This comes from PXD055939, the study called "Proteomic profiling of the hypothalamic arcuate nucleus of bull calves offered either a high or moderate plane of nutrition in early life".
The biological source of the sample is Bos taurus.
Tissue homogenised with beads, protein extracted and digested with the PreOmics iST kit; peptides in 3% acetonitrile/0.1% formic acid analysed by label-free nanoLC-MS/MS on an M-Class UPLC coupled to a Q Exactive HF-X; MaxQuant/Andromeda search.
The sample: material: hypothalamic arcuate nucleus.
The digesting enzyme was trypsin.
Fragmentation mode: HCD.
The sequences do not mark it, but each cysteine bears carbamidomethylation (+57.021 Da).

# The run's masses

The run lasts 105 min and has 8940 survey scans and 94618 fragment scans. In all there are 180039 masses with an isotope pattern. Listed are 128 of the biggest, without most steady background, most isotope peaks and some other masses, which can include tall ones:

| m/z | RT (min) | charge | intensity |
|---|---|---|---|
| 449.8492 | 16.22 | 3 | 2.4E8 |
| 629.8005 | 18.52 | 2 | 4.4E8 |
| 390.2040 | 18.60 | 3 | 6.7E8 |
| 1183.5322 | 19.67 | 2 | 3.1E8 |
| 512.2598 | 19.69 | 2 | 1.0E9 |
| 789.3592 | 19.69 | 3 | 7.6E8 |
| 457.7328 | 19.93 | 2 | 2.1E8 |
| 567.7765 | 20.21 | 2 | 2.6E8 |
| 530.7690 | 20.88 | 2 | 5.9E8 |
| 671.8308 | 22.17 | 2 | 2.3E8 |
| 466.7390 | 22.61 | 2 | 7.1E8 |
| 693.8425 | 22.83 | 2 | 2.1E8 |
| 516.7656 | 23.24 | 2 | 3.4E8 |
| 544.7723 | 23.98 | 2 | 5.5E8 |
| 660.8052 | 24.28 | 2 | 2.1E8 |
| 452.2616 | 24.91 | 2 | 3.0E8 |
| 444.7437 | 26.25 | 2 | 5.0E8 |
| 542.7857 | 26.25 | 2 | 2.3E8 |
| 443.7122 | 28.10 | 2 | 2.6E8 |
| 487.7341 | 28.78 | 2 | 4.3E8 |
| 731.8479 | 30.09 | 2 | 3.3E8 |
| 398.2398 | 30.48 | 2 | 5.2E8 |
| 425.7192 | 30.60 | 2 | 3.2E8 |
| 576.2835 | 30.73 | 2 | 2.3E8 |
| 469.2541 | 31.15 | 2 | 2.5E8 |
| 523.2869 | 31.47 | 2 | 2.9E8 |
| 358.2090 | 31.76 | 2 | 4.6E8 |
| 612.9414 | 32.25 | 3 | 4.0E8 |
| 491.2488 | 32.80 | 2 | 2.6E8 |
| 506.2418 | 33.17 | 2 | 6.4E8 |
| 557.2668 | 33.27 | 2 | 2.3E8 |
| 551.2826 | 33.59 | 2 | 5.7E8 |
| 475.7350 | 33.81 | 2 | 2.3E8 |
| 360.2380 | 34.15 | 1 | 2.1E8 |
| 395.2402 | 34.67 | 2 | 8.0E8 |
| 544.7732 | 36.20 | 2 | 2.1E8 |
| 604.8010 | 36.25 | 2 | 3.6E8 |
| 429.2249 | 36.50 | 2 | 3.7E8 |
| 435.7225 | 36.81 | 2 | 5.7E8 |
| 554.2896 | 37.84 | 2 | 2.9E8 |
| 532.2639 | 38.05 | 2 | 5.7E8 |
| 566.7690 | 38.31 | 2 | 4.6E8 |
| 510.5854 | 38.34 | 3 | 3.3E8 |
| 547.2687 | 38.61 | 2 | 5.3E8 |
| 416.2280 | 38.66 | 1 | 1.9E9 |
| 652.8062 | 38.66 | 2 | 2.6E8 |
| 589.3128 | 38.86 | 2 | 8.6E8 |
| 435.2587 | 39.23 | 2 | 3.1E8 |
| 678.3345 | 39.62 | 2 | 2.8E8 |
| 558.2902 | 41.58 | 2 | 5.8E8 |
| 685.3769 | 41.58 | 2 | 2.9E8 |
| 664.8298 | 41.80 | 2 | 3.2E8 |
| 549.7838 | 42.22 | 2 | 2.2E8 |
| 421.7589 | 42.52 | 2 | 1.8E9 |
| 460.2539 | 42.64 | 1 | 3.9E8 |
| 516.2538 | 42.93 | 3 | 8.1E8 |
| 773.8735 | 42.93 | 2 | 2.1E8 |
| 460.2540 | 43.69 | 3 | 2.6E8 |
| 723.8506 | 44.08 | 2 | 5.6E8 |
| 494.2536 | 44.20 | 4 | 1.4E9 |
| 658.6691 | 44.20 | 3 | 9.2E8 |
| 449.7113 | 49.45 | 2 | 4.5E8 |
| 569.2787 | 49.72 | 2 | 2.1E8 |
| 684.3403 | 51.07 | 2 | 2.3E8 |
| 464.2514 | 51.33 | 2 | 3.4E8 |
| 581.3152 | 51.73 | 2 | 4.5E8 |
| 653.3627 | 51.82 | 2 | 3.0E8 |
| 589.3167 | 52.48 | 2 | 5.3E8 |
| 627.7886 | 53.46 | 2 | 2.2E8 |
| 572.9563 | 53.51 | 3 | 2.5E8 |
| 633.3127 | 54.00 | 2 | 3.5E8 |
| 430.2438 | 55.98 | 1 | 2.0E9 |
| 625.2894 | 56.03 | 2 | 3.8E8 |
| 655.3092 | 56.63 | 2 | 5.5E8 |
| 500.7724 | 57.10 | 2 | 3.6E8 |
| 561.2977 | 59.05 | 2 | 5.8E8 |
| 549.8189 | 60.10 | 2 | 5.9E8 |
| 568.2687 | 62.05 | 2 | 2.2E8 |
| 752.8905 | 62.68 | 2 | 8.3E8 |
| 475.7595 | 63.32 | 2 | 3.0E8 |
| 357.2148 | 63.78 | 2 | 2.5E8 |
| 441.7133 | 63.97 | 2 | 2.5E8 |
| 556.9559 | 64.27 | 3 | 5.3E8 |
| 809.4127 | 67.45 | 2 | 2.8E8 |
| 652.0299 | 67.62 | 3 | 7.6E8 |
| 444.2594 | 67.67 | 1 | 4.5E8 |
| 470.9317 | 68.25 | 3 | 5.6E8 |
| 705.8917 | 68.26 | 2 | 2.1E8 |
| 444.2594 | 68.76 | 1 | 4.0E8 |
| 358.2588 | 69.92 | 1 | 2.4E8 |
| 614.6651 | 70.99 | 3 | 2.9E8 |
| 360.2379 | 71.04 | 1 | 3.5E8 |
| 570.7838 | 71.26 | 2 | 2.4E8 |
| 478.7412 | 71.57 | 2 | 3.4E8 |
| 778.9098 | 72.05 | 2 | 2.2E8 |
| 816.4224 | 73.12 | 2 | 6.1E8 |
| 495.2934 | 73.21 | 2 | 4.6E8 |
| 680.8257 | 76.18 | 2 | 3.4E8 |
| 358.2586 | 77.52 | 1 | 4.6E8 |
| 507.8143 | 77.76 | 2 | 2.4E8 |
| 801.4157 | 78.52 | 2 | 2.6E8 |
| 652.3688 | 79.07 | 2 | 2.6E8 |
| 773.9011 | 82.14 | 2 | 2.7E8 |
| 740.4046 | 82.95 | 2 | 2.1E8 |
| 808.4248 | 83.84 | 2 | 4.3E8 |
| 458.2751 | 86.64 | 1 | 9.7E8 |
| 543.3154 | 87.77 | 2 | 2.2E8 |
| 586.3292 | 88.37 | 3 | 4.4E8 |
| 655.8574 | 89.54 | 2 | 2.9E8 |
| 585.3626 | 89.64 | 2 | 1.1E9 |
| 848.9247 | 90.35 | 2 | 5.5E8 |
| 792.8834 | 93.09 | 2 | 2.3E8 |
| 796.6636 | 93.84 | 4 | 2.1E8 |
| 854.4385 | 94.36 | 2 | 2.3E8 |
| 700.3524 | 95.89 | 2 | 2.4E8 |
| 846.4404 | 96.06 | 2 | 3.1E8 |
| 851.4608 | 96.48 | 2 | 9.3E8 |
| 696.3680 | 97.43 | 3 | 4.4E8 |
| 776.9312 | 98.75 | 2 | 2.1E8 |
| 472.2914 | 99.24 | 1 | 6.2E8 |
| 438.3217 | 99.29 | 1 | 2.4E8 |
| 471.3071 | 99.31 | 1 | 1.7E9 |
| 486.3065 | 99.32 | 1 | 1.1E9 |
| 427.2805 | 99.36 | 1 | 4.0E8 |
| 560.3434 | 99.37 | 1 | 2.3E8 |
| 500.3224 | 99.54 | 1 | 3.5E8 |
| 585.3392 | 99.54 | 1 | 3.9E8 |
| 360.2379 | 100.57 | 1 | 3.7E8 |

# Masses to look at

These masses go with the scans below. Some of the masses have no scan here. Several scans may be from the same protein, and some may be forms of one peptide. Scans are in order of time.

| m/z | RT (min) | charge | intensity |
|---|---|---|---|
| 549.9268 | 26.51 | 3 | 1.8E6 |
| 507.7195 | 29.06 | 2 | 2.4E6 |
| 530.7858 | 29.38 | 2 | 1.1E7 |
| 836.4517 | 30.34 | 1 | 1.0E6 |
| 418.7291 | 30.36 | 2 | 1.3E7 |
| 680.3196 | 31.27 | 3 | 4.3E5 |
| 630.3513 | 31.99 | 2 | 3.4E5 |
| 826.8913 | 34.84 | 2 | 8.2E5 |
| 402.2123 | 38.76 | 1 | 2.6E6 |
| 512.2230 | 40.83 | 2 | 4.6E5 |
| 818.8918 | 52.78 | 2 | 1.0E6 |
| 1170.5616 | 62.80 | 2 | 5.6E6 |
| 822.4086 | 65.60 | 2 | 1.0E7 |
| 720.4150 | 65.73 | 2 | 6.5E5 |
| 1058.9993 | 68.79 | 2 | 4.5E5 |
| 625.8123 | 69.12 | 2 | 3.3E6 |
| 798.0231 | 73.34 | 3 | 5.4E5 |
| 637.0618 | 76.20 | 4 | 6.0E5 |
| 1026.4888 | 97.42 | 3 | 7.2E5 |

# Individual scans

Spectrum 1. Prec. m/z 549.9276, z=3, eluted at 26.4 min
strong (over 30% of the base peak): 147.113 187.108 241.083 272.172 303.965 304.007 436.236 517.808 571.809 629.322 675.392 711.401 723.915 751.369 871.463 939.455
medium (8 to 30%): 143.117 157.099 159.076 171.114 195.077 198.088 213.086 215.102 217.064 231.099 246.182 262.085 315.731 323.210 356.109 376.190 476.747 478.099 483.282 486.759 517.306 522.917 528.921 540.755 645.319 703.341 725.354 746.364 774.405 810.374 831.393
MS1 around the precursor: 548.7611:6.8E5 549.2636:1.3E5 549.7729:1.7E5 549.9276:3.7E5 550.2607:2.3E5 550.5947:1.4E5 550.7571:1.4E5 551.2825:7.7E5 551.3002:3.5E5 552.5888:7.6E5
Leading candidate: M(+15.99)NEDGLTPEQRVDK
Certainty: 0.99
From: Visinin-like protein 1 (VSNL1, P62763)
Matched peaks: y1 at 147.113 | y4 at 517.306 | y6 at 774.405 | y7 at 871.463 | y7^2 at 436.236 | y8^2 at 486.759 | y10^2 at 571.809 | y11^2 at 629.322 | b2 at 262.085 | b2-CH4SO at 198.088 | internal-PEQRVD at 725.354

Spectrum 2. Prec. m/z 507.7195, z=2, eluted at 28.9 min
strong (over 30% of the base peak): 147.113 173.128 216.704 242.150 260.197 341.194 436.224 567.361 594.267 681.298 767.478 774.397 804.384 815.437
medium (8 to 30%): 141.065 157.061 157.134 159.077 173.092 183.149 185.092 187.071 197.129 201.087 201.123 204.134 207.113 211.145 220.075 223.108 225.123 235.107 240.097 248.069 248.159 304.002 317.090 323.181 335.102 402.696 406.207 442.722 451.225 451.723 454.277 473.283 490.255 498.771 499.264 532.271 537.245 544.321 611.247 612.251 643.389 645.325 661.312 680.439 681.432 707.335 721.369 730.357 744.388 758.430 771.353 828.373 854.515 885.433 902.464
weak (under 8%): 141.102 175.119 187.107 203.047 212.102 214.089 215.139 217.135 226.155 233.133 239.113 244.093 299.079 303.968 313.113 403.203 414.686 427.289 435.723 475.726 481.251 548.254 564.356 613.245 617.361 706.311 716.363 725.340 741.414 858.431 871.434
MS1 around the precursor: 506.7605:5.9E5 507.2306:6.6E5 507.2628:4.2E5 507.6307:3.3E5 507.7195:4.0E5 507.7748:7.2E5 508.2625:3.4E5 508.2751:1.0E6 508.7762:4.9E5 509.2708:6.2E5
Leading candidate: ADFSGMSSGR
Certainty: 0.90
From: Serpin B6 (SERPINB6, O02739)
Matched peaks: y1 at 175.119 | y4 at 406.207 | y5 at 537.245 | y6 at 594.267 | y7 at 681.298 | y8 at 828.373 | y8^2 at 414.686 | b2 at 187.071 | a2 at 159.077
Further peaks fit a co-eluting peptide: CSSILIHGK, charge 2, m/z 507.77; its peaks: y1 at 147.113 | y2 at 204.134 | b2 at 248.069 | b3 at 335.102 | y3 at 341.194 | y4 at 454.277 | y5 at 567.361 | y7 at 767.478 | y8 at 854.515

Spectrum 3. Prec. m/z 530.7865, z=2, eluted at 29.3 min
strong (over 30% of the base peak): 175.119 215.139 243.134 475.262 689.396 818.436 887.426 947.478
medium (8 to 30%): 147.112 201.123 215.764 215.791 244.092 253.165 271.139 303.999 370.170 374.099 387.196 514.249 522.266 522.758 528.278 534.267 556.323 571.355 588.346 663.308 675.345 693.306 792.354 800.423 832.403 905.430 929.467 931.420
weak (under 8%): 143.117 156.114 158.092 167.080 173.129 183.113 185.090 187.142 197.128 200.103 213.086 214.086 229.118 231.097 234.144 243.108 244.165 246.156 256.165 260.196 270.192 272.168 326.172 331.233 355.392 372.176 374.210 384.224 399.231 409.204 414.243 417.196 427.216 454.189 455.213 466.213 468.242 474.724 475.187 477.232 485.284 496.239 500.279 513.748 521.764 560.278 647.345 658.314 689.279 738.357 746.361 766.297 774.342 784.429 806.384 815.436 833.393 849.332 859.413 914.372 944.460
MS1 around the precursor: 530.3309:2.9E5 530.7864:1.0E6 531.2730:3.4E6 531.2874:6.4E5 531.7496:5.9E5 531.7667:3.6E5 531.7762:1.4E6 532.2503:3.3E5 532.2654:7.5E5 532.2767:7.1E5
Leading candidate: IEETITQAR
Certainty: 0.99
From: Calcium voltage-gated channel auxiliary subunit alpha2delta 1 (CACNA2D1, A0AAA9TH89)
Matched peaks: y1 at 175.119 | y2 at 246.156 | y3 at 374.210 | y4 at 475.262 | y5 at 588.346 | y6 at 689.396 | y7 at 818.436 | y8 at 947.478 | b2 at 243.134 | b3 at 372.176 | y1-NH3 at 158.092 | y7-H2O at 800.423 | y8-H2O at 929.467 | b4-H2O at 455.213 | a2 at 215.139 | precursor-NH3^2 at 522.266 | internal-QA at 200.103 | internal-ET-H2O at 213.086 | internal-ET at 231.097

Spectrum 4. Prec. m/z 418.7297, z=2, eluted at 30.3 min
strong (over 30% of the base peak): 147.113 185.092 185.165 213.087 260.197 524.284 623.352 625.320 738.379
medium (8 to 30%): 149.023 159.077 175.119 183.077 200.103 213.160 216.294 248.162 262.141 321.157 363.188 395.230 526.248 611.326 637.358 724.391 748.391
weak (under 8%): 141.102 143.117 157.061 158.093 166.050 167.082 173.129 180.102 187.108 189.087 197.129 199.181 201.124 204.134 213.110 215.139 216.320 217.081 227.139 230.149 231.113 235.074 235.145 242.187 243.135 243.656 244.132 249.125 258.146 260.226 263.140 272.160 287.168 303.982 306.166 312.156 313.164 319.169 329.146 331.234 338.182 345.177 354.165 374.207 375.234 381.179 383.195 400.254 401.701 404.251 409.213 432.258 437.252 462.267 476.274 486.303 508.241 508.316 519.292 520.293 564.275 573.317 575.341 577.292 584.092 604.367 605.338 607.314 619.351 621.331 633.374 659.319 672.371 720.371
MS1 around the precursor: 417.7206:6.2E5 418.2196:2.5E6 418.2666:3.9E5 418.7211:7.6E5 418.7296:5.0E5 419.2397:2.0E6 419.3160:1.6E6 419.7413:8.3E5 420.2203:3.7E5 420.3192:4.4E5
Leading candidate: AQEIFTK
Certainty: 0.90
From: Calcium voltage-gated channel auxiliary subunit alpha2delta 1 (CACNA2D1, A0AAA9TH89)
Matched peaks: y1 at 147.113 | y2 at 248.162 | y3 at 395.230 | y4 at 508.316 | y5 at 637.358 | b2 at 200.103 | b3 at 329.146 | y2-H2O at 230.149 | y5-H2O at 619.351 | y6-NH3 at 748.391 | y6-H2O^2 at 374.207 | b2-NH3 at 183.077

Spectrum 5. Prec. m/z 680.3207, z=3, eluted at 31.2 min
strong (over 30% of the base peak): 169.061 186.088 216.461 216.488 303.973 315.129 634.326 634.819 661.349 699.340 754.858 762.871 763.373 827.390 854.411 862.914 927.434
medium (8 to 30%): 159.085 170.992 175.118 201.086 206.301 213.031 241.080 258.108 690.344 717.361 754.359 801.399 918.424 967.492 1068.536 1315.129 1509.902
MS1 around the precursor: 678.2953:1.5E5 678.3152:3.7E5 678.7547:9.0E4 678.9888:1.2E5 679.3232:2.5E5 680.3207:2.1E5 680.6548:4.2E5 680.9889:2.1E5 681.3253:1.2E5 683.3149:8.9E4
Leading candidate: GQEAEQEAQTIHEENVAR
Certainty: 0.99
From: RNA polymerase II-associated protein 1 (RPAP1, A0JN53)
Matched peaks: y1 at 175.118 | y6 at 717.361 | y7 at 854.411 | y8 at 967.492 | y9 at 1068.536 | y11^2 at 634.326 | y13^2 at 762.871 | y14^2 at 827.390 | y15^2 at 862.914 | y16^2 at 927.434 | b2 at 186.088 | b3 at 315.129 | y6-H2O at 699.340 | y13-NH3^2 at 754.359 | y16-H2O^2 at 918.424 | b2-NH3 at 169.061 | internal-EA at 201.086 | internal-QE at 258.108 | y13-NH3^2 M+1 at 754.858 | y13^2 M+1 at 763.373

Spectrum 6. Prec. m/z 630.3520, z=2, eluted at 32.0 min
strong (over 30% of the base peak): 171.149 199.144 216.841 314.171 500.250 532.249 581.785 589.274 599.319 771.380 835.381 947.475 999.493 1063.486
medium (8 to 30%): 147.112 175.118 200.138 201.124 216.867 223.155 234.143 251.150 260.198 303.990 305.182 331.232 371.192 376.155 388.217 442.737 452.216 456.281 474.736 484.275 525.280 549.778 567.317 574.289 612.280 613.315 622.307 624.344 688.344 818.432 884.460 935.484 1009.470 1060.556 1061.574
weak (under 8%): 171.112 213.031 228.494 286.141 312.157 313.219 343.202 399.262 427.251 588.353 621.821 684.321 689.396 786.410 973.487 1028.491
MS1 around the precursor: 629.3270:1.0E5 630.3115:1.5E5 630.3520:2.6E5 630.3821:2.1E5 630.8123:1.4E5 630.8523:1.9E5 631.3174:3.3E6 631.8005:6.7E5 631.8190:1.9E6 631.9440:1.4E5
Relative to scan 3, the neutral mass is about 199.13 Da heavier. The peaks in common include scan 3's y1, y6, y7 and y8.
Leading candidate: AKIEETITQAR
Certainty: 0.90
From: Calcium voltage-gated channel auxiliary subunit alpha2delta 1 (CACNA2D1, A0AAA9TH89)
Matched peaks: y1 at 175.118 | y6 at 689.396 | y7 at 818.432 | y8 at 947.475 | y9 at 1060.556 | b2 at 200.138 | b3 at 313.219
Further peaks fit a co-eluting peptide: VVDLM(+15.99)VHM(+15.99)ASK, charge 2, m/z 631.32; its peaks: y1 at 147.112 | b2 at 199.144 | y2 at 234.143 | y3 at 305.182 | b3 at 314.171 | b4 at 427.251 | y4 at 452.216 | b5 at 574.289 | y5 at 589.274 | y6 at 688.344 | y7 at 835.381 | b9 at 1028.491 | y9 at 1063.486

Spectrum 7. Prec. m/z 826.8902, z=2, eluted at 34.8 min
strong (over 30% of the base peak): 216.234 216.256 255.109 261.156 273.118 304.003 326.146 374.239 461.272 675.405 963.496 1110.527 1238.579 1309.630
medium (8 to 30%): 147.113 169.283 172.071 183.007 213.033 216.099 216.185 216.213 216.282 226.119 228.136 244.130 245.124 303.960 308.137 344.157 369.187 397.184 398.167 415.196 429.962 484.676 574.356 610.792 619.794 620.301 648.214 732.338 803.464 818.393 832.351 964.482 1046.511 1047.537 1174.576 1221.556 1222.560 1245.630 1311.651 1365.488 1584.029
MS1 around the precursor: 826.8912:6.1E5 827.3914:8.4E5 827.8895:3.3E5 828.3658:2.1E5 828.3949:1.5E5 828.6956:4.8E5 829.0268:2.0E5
Leading candidate: GNTAAQM(+15.99)CQTLSLNK
Certainty: 0.99
From: Serpin B6 (SERPINB6, O02739)
Matched peaks: y1 at 147.113 | y2 at 261.156 | y3 at 374.239 | y4 at 461.272 | y5 at 574.356 | y6 at 675.405 | y7 at 803.464 | y8 at 963.496 | y9 at 1110.527 | y10 at 1238.579 | y10^2 at 619.794 | y11 at 1309.630 | b2 at 172.071 | b3 at 273.118 | b4 at 344.157 | b5 at 415.196 | y2-NH3 at 244.130 | y10-NH3 at 1221.556 | y10-H2O^2 at 610.792 | y11-CH4SO at 1245.630 | b3-H2O at 255.109 | b4-H2O at 326.146 | b5-H2O at 397.184 | b5-NH3 at 398.167 | a3 at 245.124 | internal-NT at 216.099 | internal-LN at 228.136 | y10^2 M+1 at 620.301 | y10-NH3 M+1 at 1222.560

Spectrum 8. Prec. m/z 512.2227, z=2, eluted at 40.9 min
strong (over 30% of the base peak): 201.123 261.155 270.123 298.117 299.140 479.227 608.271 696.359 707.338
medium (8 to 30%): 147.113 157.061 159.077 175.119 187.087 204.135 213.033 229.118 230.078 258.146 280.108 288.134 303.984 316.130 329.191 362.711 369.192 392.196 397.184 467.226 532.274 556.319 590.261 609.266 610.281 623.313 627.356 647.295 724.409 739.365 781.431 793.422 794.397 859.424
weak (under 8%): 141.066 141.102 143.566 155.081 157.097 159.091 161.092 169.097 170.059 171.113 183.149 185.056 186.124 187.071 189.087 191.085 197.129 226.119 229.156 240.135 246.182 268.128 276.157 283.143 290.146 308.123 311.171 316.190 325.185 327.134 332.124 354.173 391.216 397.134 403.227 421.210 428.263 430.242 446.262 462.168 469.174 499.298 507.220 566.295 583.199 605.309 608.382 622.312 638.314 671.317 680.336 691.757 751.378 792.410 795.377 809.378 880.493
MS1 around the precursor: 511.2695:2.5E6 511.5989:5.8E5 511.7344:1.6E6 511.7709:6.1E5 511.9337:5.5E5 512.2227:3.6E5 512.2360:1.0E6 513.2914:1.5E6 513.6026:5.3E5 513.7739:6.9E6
Leading candidate: DNFDELDR
Certainty: 0.90
From: Tubulin gamma-2 chain (TUBG2, Q32KM1)
Matched peaks: y1 at 175.119 | y2 at 290.146 | y3 at 403.227 | y4 at 532.274 | y5 at 647.295 | b2 at 230.078

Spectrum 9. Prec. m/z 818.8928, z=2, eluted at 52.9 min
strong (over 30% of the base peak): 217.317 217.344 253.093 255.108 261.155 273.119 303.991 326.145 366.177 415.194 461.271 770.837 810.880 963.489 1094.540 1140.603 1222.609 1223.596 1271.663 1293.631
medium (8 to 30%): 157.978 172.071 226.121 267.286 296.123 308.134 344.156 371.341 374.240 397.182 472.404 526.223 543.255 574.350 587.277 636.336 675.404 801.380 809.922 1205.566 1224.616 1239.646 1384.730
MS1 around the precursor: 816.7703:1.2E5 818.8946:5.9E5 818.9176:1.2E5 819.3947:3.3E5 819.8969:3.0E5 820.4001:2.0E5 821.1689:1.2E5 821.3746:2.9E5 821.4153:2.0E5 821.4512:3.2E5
Relative to scan 7, the neutral mass is about 15.99 Da lighter. Shared peaks include that scan's b4, b5, y2, y3, y4, y5, y6 and y8. Moved by the same mass: that scan's y9 to 1094.540, y10 to 1222.609, y11 to 1293.631.
Leading candidate: GNTAAQMCQTLSLNK
Certainty: 0.99
From: Serpin B6 (SERPINB6, O02739)
Matched peaks: y2 at 261.155 | y3 at 374.240 | y4 at 461.271 | y5 at 574.350 | y6 at 675.404 | y8 at 963.489 | y9 at 1094.540 | y10 at 1222.609 | y11 at 1293.631 | b2 at 172.071 | b3 at 273.119 | b4 at 344.156 | b5 at 415.194 | b6 at 543.255 | y10-NH3 at 1205.566 | b3-H2O at 255.108 | b4-H2O at 326.145 | b5-H2O at 397.182 | b6-NH3 at 526.223

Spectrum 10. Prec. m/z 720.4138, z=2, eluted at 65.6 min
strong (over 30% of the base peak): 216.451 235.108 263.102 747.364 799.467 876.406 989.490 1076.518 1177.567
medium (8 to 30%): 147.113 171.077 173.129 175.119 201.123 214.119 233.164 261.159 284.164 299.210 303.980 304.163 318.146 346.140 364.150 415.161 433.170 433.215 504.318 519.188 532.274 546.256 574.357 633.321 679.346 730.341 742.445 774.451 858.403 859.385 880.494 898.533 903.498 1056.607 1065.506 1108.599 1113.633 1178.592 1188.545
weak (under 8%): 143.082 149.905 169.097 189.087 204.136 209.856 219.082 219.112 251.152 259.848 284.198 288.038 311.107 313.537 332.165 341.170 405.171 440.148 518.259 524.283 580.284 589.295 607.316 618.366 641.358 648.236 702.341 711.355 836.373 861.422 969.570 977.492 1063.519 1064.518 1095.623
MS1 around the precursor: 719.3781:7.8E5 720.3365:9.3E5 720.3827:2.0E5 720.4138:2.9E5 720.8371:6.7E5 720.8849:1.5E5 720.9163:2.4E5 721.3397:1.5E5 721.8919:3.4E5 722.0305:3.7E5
Leading candidate: AAALGSAVGPAGLVTGK
Certainty: 0.99
From: Unc-119 lipid binding chaperone B (UNC119B, A0ABI0NQL8)
Matched peaks: y1 at 147.113 | y2 at 204.136 | y6 at 574.357 | y8 at 742.445 | y9 at 799.467 | y10 at 898.533 | y11 at 969.570 | y12 at 1056.607 | y13 at 1113.633 | b2 at 143.082 | b3 at 214.119 | b8 at 641.358 | y13-H2O at 1095.623 | b7-H2O at 524.283
Further peaks fit a co-eluting peptide: DFTSLENTVEER, charge 2, m/z 720.34; its peaks: y1 at 175.119 | b2 at 263.102 | y2 at 304.163 | b3 at 364.150 | y4 at 532.274 | y5 at 633.321 | y6 at 747.364 | y7 at 876.406 | y8 at 989.490 | y9 at 1076.518 | y10 at 1177.567

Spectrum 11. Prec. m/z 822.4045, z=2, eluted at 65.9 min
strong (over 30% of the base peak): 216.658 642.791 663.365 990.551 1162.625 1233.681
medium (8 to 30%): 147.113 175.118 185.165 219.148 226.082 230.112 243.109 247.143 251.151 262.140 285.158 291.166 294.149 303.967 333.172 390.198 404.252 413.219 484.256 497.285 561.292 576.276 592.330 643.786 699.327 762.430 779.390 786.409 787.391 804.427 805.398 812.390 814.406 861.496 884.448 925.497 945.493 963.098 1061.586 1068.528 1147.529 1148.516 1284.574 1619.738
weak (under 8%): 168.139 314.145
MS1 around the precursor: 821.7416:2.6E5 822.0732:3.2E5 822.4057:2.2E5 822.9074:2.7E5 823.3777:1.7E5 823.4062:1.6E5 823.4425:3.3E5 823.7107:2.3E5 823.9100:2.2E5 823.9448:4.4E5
Leading candidate: FVIHCNSPIWGADK
Certainty: 0.99
From: Core histone macro-H2A (MACROH2A1, A0AAA9TLZ5)
Matched peaks: y1 at 147.113 | y2 at 262.140 | y3 at 333.172 | y4 at 390.198 | y5 at 576.276 | y7 at 786.409 | y10 at 1147.529 | y11 at 1284.574 | y11^2 at 642.791 | y12^2 at 699.327 | b2 at 247.143 | b4 at 497.285 | b9 at 1068.528 | a2 at 219.148 | internal-SPIW at 484.256

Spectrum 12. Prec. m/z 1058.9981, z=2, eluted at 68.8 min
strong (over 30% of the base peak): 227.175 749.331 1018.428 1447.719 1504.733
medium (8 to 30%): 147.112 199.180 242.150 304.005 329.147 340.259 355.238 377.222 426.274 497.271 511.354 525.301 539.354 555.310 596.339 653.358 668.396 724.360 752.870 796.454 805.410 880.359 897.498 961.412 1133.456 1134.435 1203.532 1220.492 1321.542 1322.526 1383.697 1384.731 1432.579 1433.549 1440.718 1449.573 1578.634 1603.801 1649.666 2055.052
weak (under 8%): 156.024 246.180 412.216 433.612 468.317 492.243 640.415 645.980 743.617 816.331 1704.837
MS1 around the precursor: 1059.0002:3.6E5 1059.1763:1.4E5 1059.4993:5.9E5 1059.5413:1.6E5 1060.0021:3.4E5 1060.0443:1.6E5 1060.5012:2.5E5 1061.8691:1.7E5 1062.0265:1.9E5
Leading candidate: LLIQAEQTSDGPDPCDMVK
Certainty: 0.99
From: Calcium voltage-gated channel auxiliary subunit alpha2delta 1 (CACNA2D1, A0AAA9TH89)
Matched peaks: y1 at 147.112 | y2 at 246.180 | y3 at 377.222 | y4 at 492.243 | y6 at 749.331 | y8 at 961.412 | y9 at 1018.428 | y10 at 1133.456 | y11 at 1220.492 | y12 at 1321.542 | y14 at 1578.634 | y15 at 1649.666 | b2 at 227.175 | b3 at 340.259 | b4 at 468.317 | b5 at 539.354 | b6 at 668.396 | b7 at 796.454 | b8 at 897.498 | y13-NH3 at 1432.579 | y15-H2O^2 at 816.331 | y16-H2O^2 at 880.359 | b14-H2O at 1447.719 | a2 at 199.180 | internal-IQ at 242.150 | internal-QAE at 329.147

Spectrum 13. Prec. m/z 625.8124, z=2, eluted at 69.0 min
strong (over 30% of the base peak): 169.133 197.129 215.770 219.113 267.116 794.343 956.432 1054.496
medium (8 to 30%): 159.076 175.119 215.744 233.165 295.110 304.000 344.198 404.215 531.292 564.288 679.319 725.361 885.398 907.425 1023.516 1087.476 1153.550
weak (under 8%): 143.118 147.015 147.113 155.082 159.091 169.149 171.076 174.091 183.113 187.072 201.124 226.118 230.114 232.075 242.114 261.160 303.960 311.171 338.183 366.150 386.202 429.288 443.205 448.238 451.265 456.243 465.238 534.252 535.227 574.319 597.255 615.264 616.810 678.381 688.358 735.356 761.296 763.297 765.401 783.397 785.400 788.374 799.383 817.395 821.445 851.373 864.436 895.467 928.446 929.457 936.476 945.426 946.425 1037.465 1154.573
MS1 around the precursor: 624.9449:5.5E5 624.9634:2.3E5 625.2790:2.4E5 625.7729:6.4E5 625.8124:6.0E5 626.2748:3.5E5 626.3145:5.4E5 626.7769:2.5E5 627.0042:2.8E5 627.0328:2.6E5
Leading candidate: PVFIDDANFGR
Certainty: 0.99
From: Calcium voltage-gated channel auxiliary subunit alpha2delta 1 (CACNA2D1, A0AAA9TH89)
Matched peaks: y1 at 175.119 | y5 at 564.288 | y6 at 679.319 | y7 at 794.343 | y8 at 907.425 | y9 at 1054.496 | b2 at 197.129 | b3 at 344.198 | y9-NH3 at 1037.465 | a2 at 169.133 | precursor-H2O^2 at 616.810

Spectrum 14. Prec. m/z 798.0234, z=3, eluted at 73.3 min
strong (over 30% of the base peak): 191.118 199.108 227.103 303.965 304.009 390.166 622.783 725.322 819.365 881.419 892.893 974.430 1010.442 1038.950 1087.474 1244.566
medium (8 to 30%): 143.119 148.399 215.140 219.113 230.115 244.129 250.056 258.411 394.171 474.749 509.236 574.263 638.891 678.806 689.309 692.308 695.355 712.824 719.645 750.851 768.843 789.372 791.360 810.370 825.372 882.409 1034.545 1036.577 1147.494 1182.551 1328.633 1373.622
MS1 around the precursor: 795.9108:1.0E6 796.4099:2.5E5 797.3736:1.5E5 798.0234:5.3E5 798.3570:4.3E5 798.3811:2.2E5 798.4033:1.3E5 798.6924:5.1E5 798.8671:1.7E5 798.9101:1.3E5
Leading candidate: AFPEYFTYEPHEADATQGYR
Certainty: 0.99
From: Glycogen [starch] synthase, muscle (GYS1, A7MB78)
Matched peaks: y6 at 695.355 | y7 at 810.370 | y8 at 881.419 | y9 at 1010.442 | y10 at 1147.494 | y10^2 at 574.263 | y11 at 1244.566 | y11^2 at 622.783 | y12 at 1373.622 | y13^2 at 768.843 | y14^2 at 819.365 | y15^2 at 892.893 | y16^2 at 974.430 | y17^2 at 1038.950 | y18^2 at 1087.474 | y18^3 at 725.322 | b2 at 219.113 | y12-NH3^2 at 678.806 | a2 at 191.118 | internal-PE-CO at 199.108 | internal-PE at 227.103 | internal-TQ at 230.115 | internal-PEY at 390.166

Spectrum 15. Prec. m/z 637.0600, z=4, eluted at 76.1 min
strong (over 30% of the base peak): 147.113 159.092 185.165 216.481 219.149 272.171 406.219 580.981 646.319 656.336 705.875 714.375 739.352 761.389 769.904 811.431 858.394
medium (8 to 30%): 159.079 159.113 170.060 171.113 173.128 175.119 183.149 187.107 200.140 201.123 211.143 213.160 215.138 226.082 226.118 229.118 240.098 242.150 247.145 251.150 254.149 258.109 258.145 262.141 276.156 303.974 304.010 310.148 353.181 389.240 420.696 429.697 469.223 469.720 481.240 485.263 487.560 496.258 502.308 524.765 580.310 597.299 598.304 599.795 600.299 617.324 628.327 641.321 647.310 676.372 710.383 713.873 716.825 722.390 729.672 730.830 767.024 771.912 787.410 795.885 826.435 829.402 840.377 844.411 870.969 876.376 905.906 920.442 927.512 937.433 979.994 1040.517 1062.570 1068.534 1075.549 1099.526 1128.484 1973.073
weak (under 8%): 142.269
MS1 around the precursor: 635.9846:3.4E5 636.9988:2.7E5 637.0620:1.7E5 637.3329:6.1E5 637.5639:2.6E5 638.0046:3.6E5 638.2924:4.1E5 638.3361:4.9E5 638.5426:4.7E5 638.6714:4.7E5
Against scan 11, the neutral mass is about 901.42 Da heavier. Recurring here: scan 11's b2, b9 and y1.
Leading candidate: FVIHCNSPIWGADKCEELLEK
Certainty: 0.99
From: Core histone macro-H2A (MACROH2A1, A0AAA9TLZ5)
Matched peaks: y1 at 147.113 | y2 at 276.156 | y3 at 389.240 | y7 at 920.442 | y8^2 at 524.765 | y11^2 at 646.319 | y12^2 at 739.352 | y13^2 at 795.885 | y14^2 at 844.411 | y19^3 at 767.024 | b2 at 247.145 | b7 at 858.394 | b7^2 at 429.697 | b9 at 1068.534 | y2-H2O at 258.145 | y12-NH3^2 at 730.830 | b7-H2O at 840.377 | b7-H2O^2 at 420.696 | b8-H2O at 937.433 | b8-H2O^2 at 469.223 | b8-NH3^2 at 469.720 | b11-H2O^2 at 647.310 | a2 at 219.149 | internal-EELL at 485.263 | imm W at 159.092

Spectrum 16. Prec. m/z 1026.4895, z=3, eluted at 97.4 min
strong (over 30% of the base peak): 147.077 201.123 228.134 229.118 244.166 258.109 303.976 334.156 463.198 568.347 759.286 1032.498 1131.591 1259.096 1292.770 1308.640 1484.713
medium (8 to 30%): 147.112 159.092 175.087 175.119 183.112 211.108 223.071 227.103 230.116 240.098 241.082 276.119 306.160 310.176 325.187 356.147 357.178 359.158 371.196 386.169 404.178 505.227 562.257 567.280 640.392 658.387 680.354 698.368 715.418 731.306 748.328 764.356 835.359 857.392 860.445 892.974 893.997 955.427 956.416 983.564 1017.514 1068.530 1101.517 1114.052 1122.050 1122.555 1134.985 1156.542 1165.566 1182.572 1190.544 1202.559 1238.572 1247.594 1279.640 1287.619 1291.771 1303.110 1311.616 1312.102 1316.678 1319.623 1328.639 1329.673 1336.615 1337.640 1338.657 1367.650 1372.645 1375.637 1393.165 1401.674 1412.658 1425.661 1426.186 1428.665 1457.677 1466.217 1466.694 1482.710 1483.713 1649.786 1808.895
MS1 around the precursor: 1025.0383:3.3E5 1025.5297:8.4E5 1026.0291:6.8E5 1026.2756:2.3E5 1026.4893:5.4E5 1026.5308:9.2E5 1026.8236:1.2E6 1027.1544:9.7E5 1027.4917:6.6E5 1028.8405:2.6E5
Leading candidate: EVVQELIDEYHAATRPDYISWGTQEQ
Certainty: 0.90
From: Tubulin gamma-2 chain (TUBG2, Q32KM1)
Matched peaks: y1 at 147.077 | y2 at 276.119 | y3 at 404.178 | y4 at 505.227 | y6 at 748.328 | y7 at 835.359 | y20^2 at 1190.544 | y22^2 at 1311.616 | y23^2 at 1375.637 | b2 at 229.118 | b6 at 698.368 | b19^2 at 1122.050 | b20^2 at 1165.566 | b23^2 at 1337.640 | b24^2 at 1401.674 | y2-H2O at 258.109 | y3-H2O at 386.169 | y6-NH3 at 731.306 | y21-NH3^2 at 1238.572 | y22-NH3^2 at 1303.110 | b2-H2O at 211.108 | b3-H2O at 310.176 | b5-H2O at 567.280 | b6-H2O at 680.354 | b23-H2O^2 at 1328.639 | b24-NH3^2 at 1393.165 | b25-NH3^2 at 1457.677 | a2 at 201.123 | internal-VQE at 357.178 | internal-TQE at 359.158 | internal-QEL at 371.196 | imm W at 159.092 | b19^2 M+1 at 1122.555

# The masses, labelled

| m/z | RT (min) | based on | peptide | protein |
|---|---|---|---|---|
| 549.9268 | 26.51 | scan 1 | M(+15.99)NEDGLTPEQRVDK | VSNL1 |
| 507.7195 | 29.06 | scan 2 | ADFSGMSSGR | SERPINB6 |
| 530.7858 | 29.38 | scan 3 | IEETITQAR | CACNA2D1 |
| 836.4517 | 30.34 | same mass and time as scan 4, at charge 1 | AQEIFTK | CACNA2D1 |
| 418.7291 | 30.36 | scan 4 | AQEIFTK | CACNA2D1 |
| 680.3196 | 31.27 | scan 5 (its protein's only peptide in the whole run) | GQEAEQEAQTIHEENVAR | RPAP1 (rests on one peptide) |
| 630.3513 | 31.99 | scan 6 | AKIEETITQAR | CACNA2D1 |
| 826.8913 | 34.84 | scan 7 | GNTAAQM(+15.99)CQTLSLNK | SERPINB6 |
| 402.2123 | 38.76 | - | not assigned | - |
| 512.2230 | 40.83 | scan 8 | DNFDELDR | TUBG2 |
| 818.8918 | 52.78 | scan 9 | GNTAAQMCQTLSLNK | SERPINB6 |
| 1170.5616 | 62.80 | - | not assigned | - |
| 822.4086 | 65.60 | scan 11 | FVIHCNSPIWGADK | MACROH2A1 |
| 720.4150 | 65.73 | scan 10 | AAALGSAVGPAGLVTGK | UNC119B |
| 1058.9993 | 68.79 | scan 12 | LLIQAEQTSDGPDPCDMVK | CACNA2D1 |
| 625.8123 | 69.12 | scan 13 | PVFIDDANFGR | CACNA2D1 |
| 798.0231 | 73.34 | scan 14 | AFPEYFTYEPHEADATQGYR | GYS1 |
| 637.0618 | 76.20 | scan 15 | FVIHCNSPIWGADKCEELLEK | MACROH2A1 |
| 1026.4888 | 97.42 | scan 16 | EVVQELIDEYHAATRPDYISWGTQEQ | TUBG2 |

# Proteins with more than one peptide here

- Scans 2, 7 and 9: 2 peptides of Serpin B6 (SERPINB6, O02739). These scans cover residues 47-61 and 301-310 of its 378 residues.
- Scans 3, 4, 6, 12 and 13: 5 peptides of Calcium voltage-gated channel auxiliary subunit alpha2delta 1 (CACNA2D1, A0AAA9TH89). These scans cover residues 147-157, 369-375, 633-643 and 1030-1048 of its 1103 residues.
- Scans 8 and 16: 2 peptides of Tubulin gamma-2 chain (TUBG2, Q32KM1). These scans cover residues 416-423 and 426-451 of its 451 residues.
- Scans 11 and 15: 2 peptides of Core histone macro-H2A (MACROH2A1, A0AAA9TLZ5). These scans cover residues 272-292 of its 372 residues.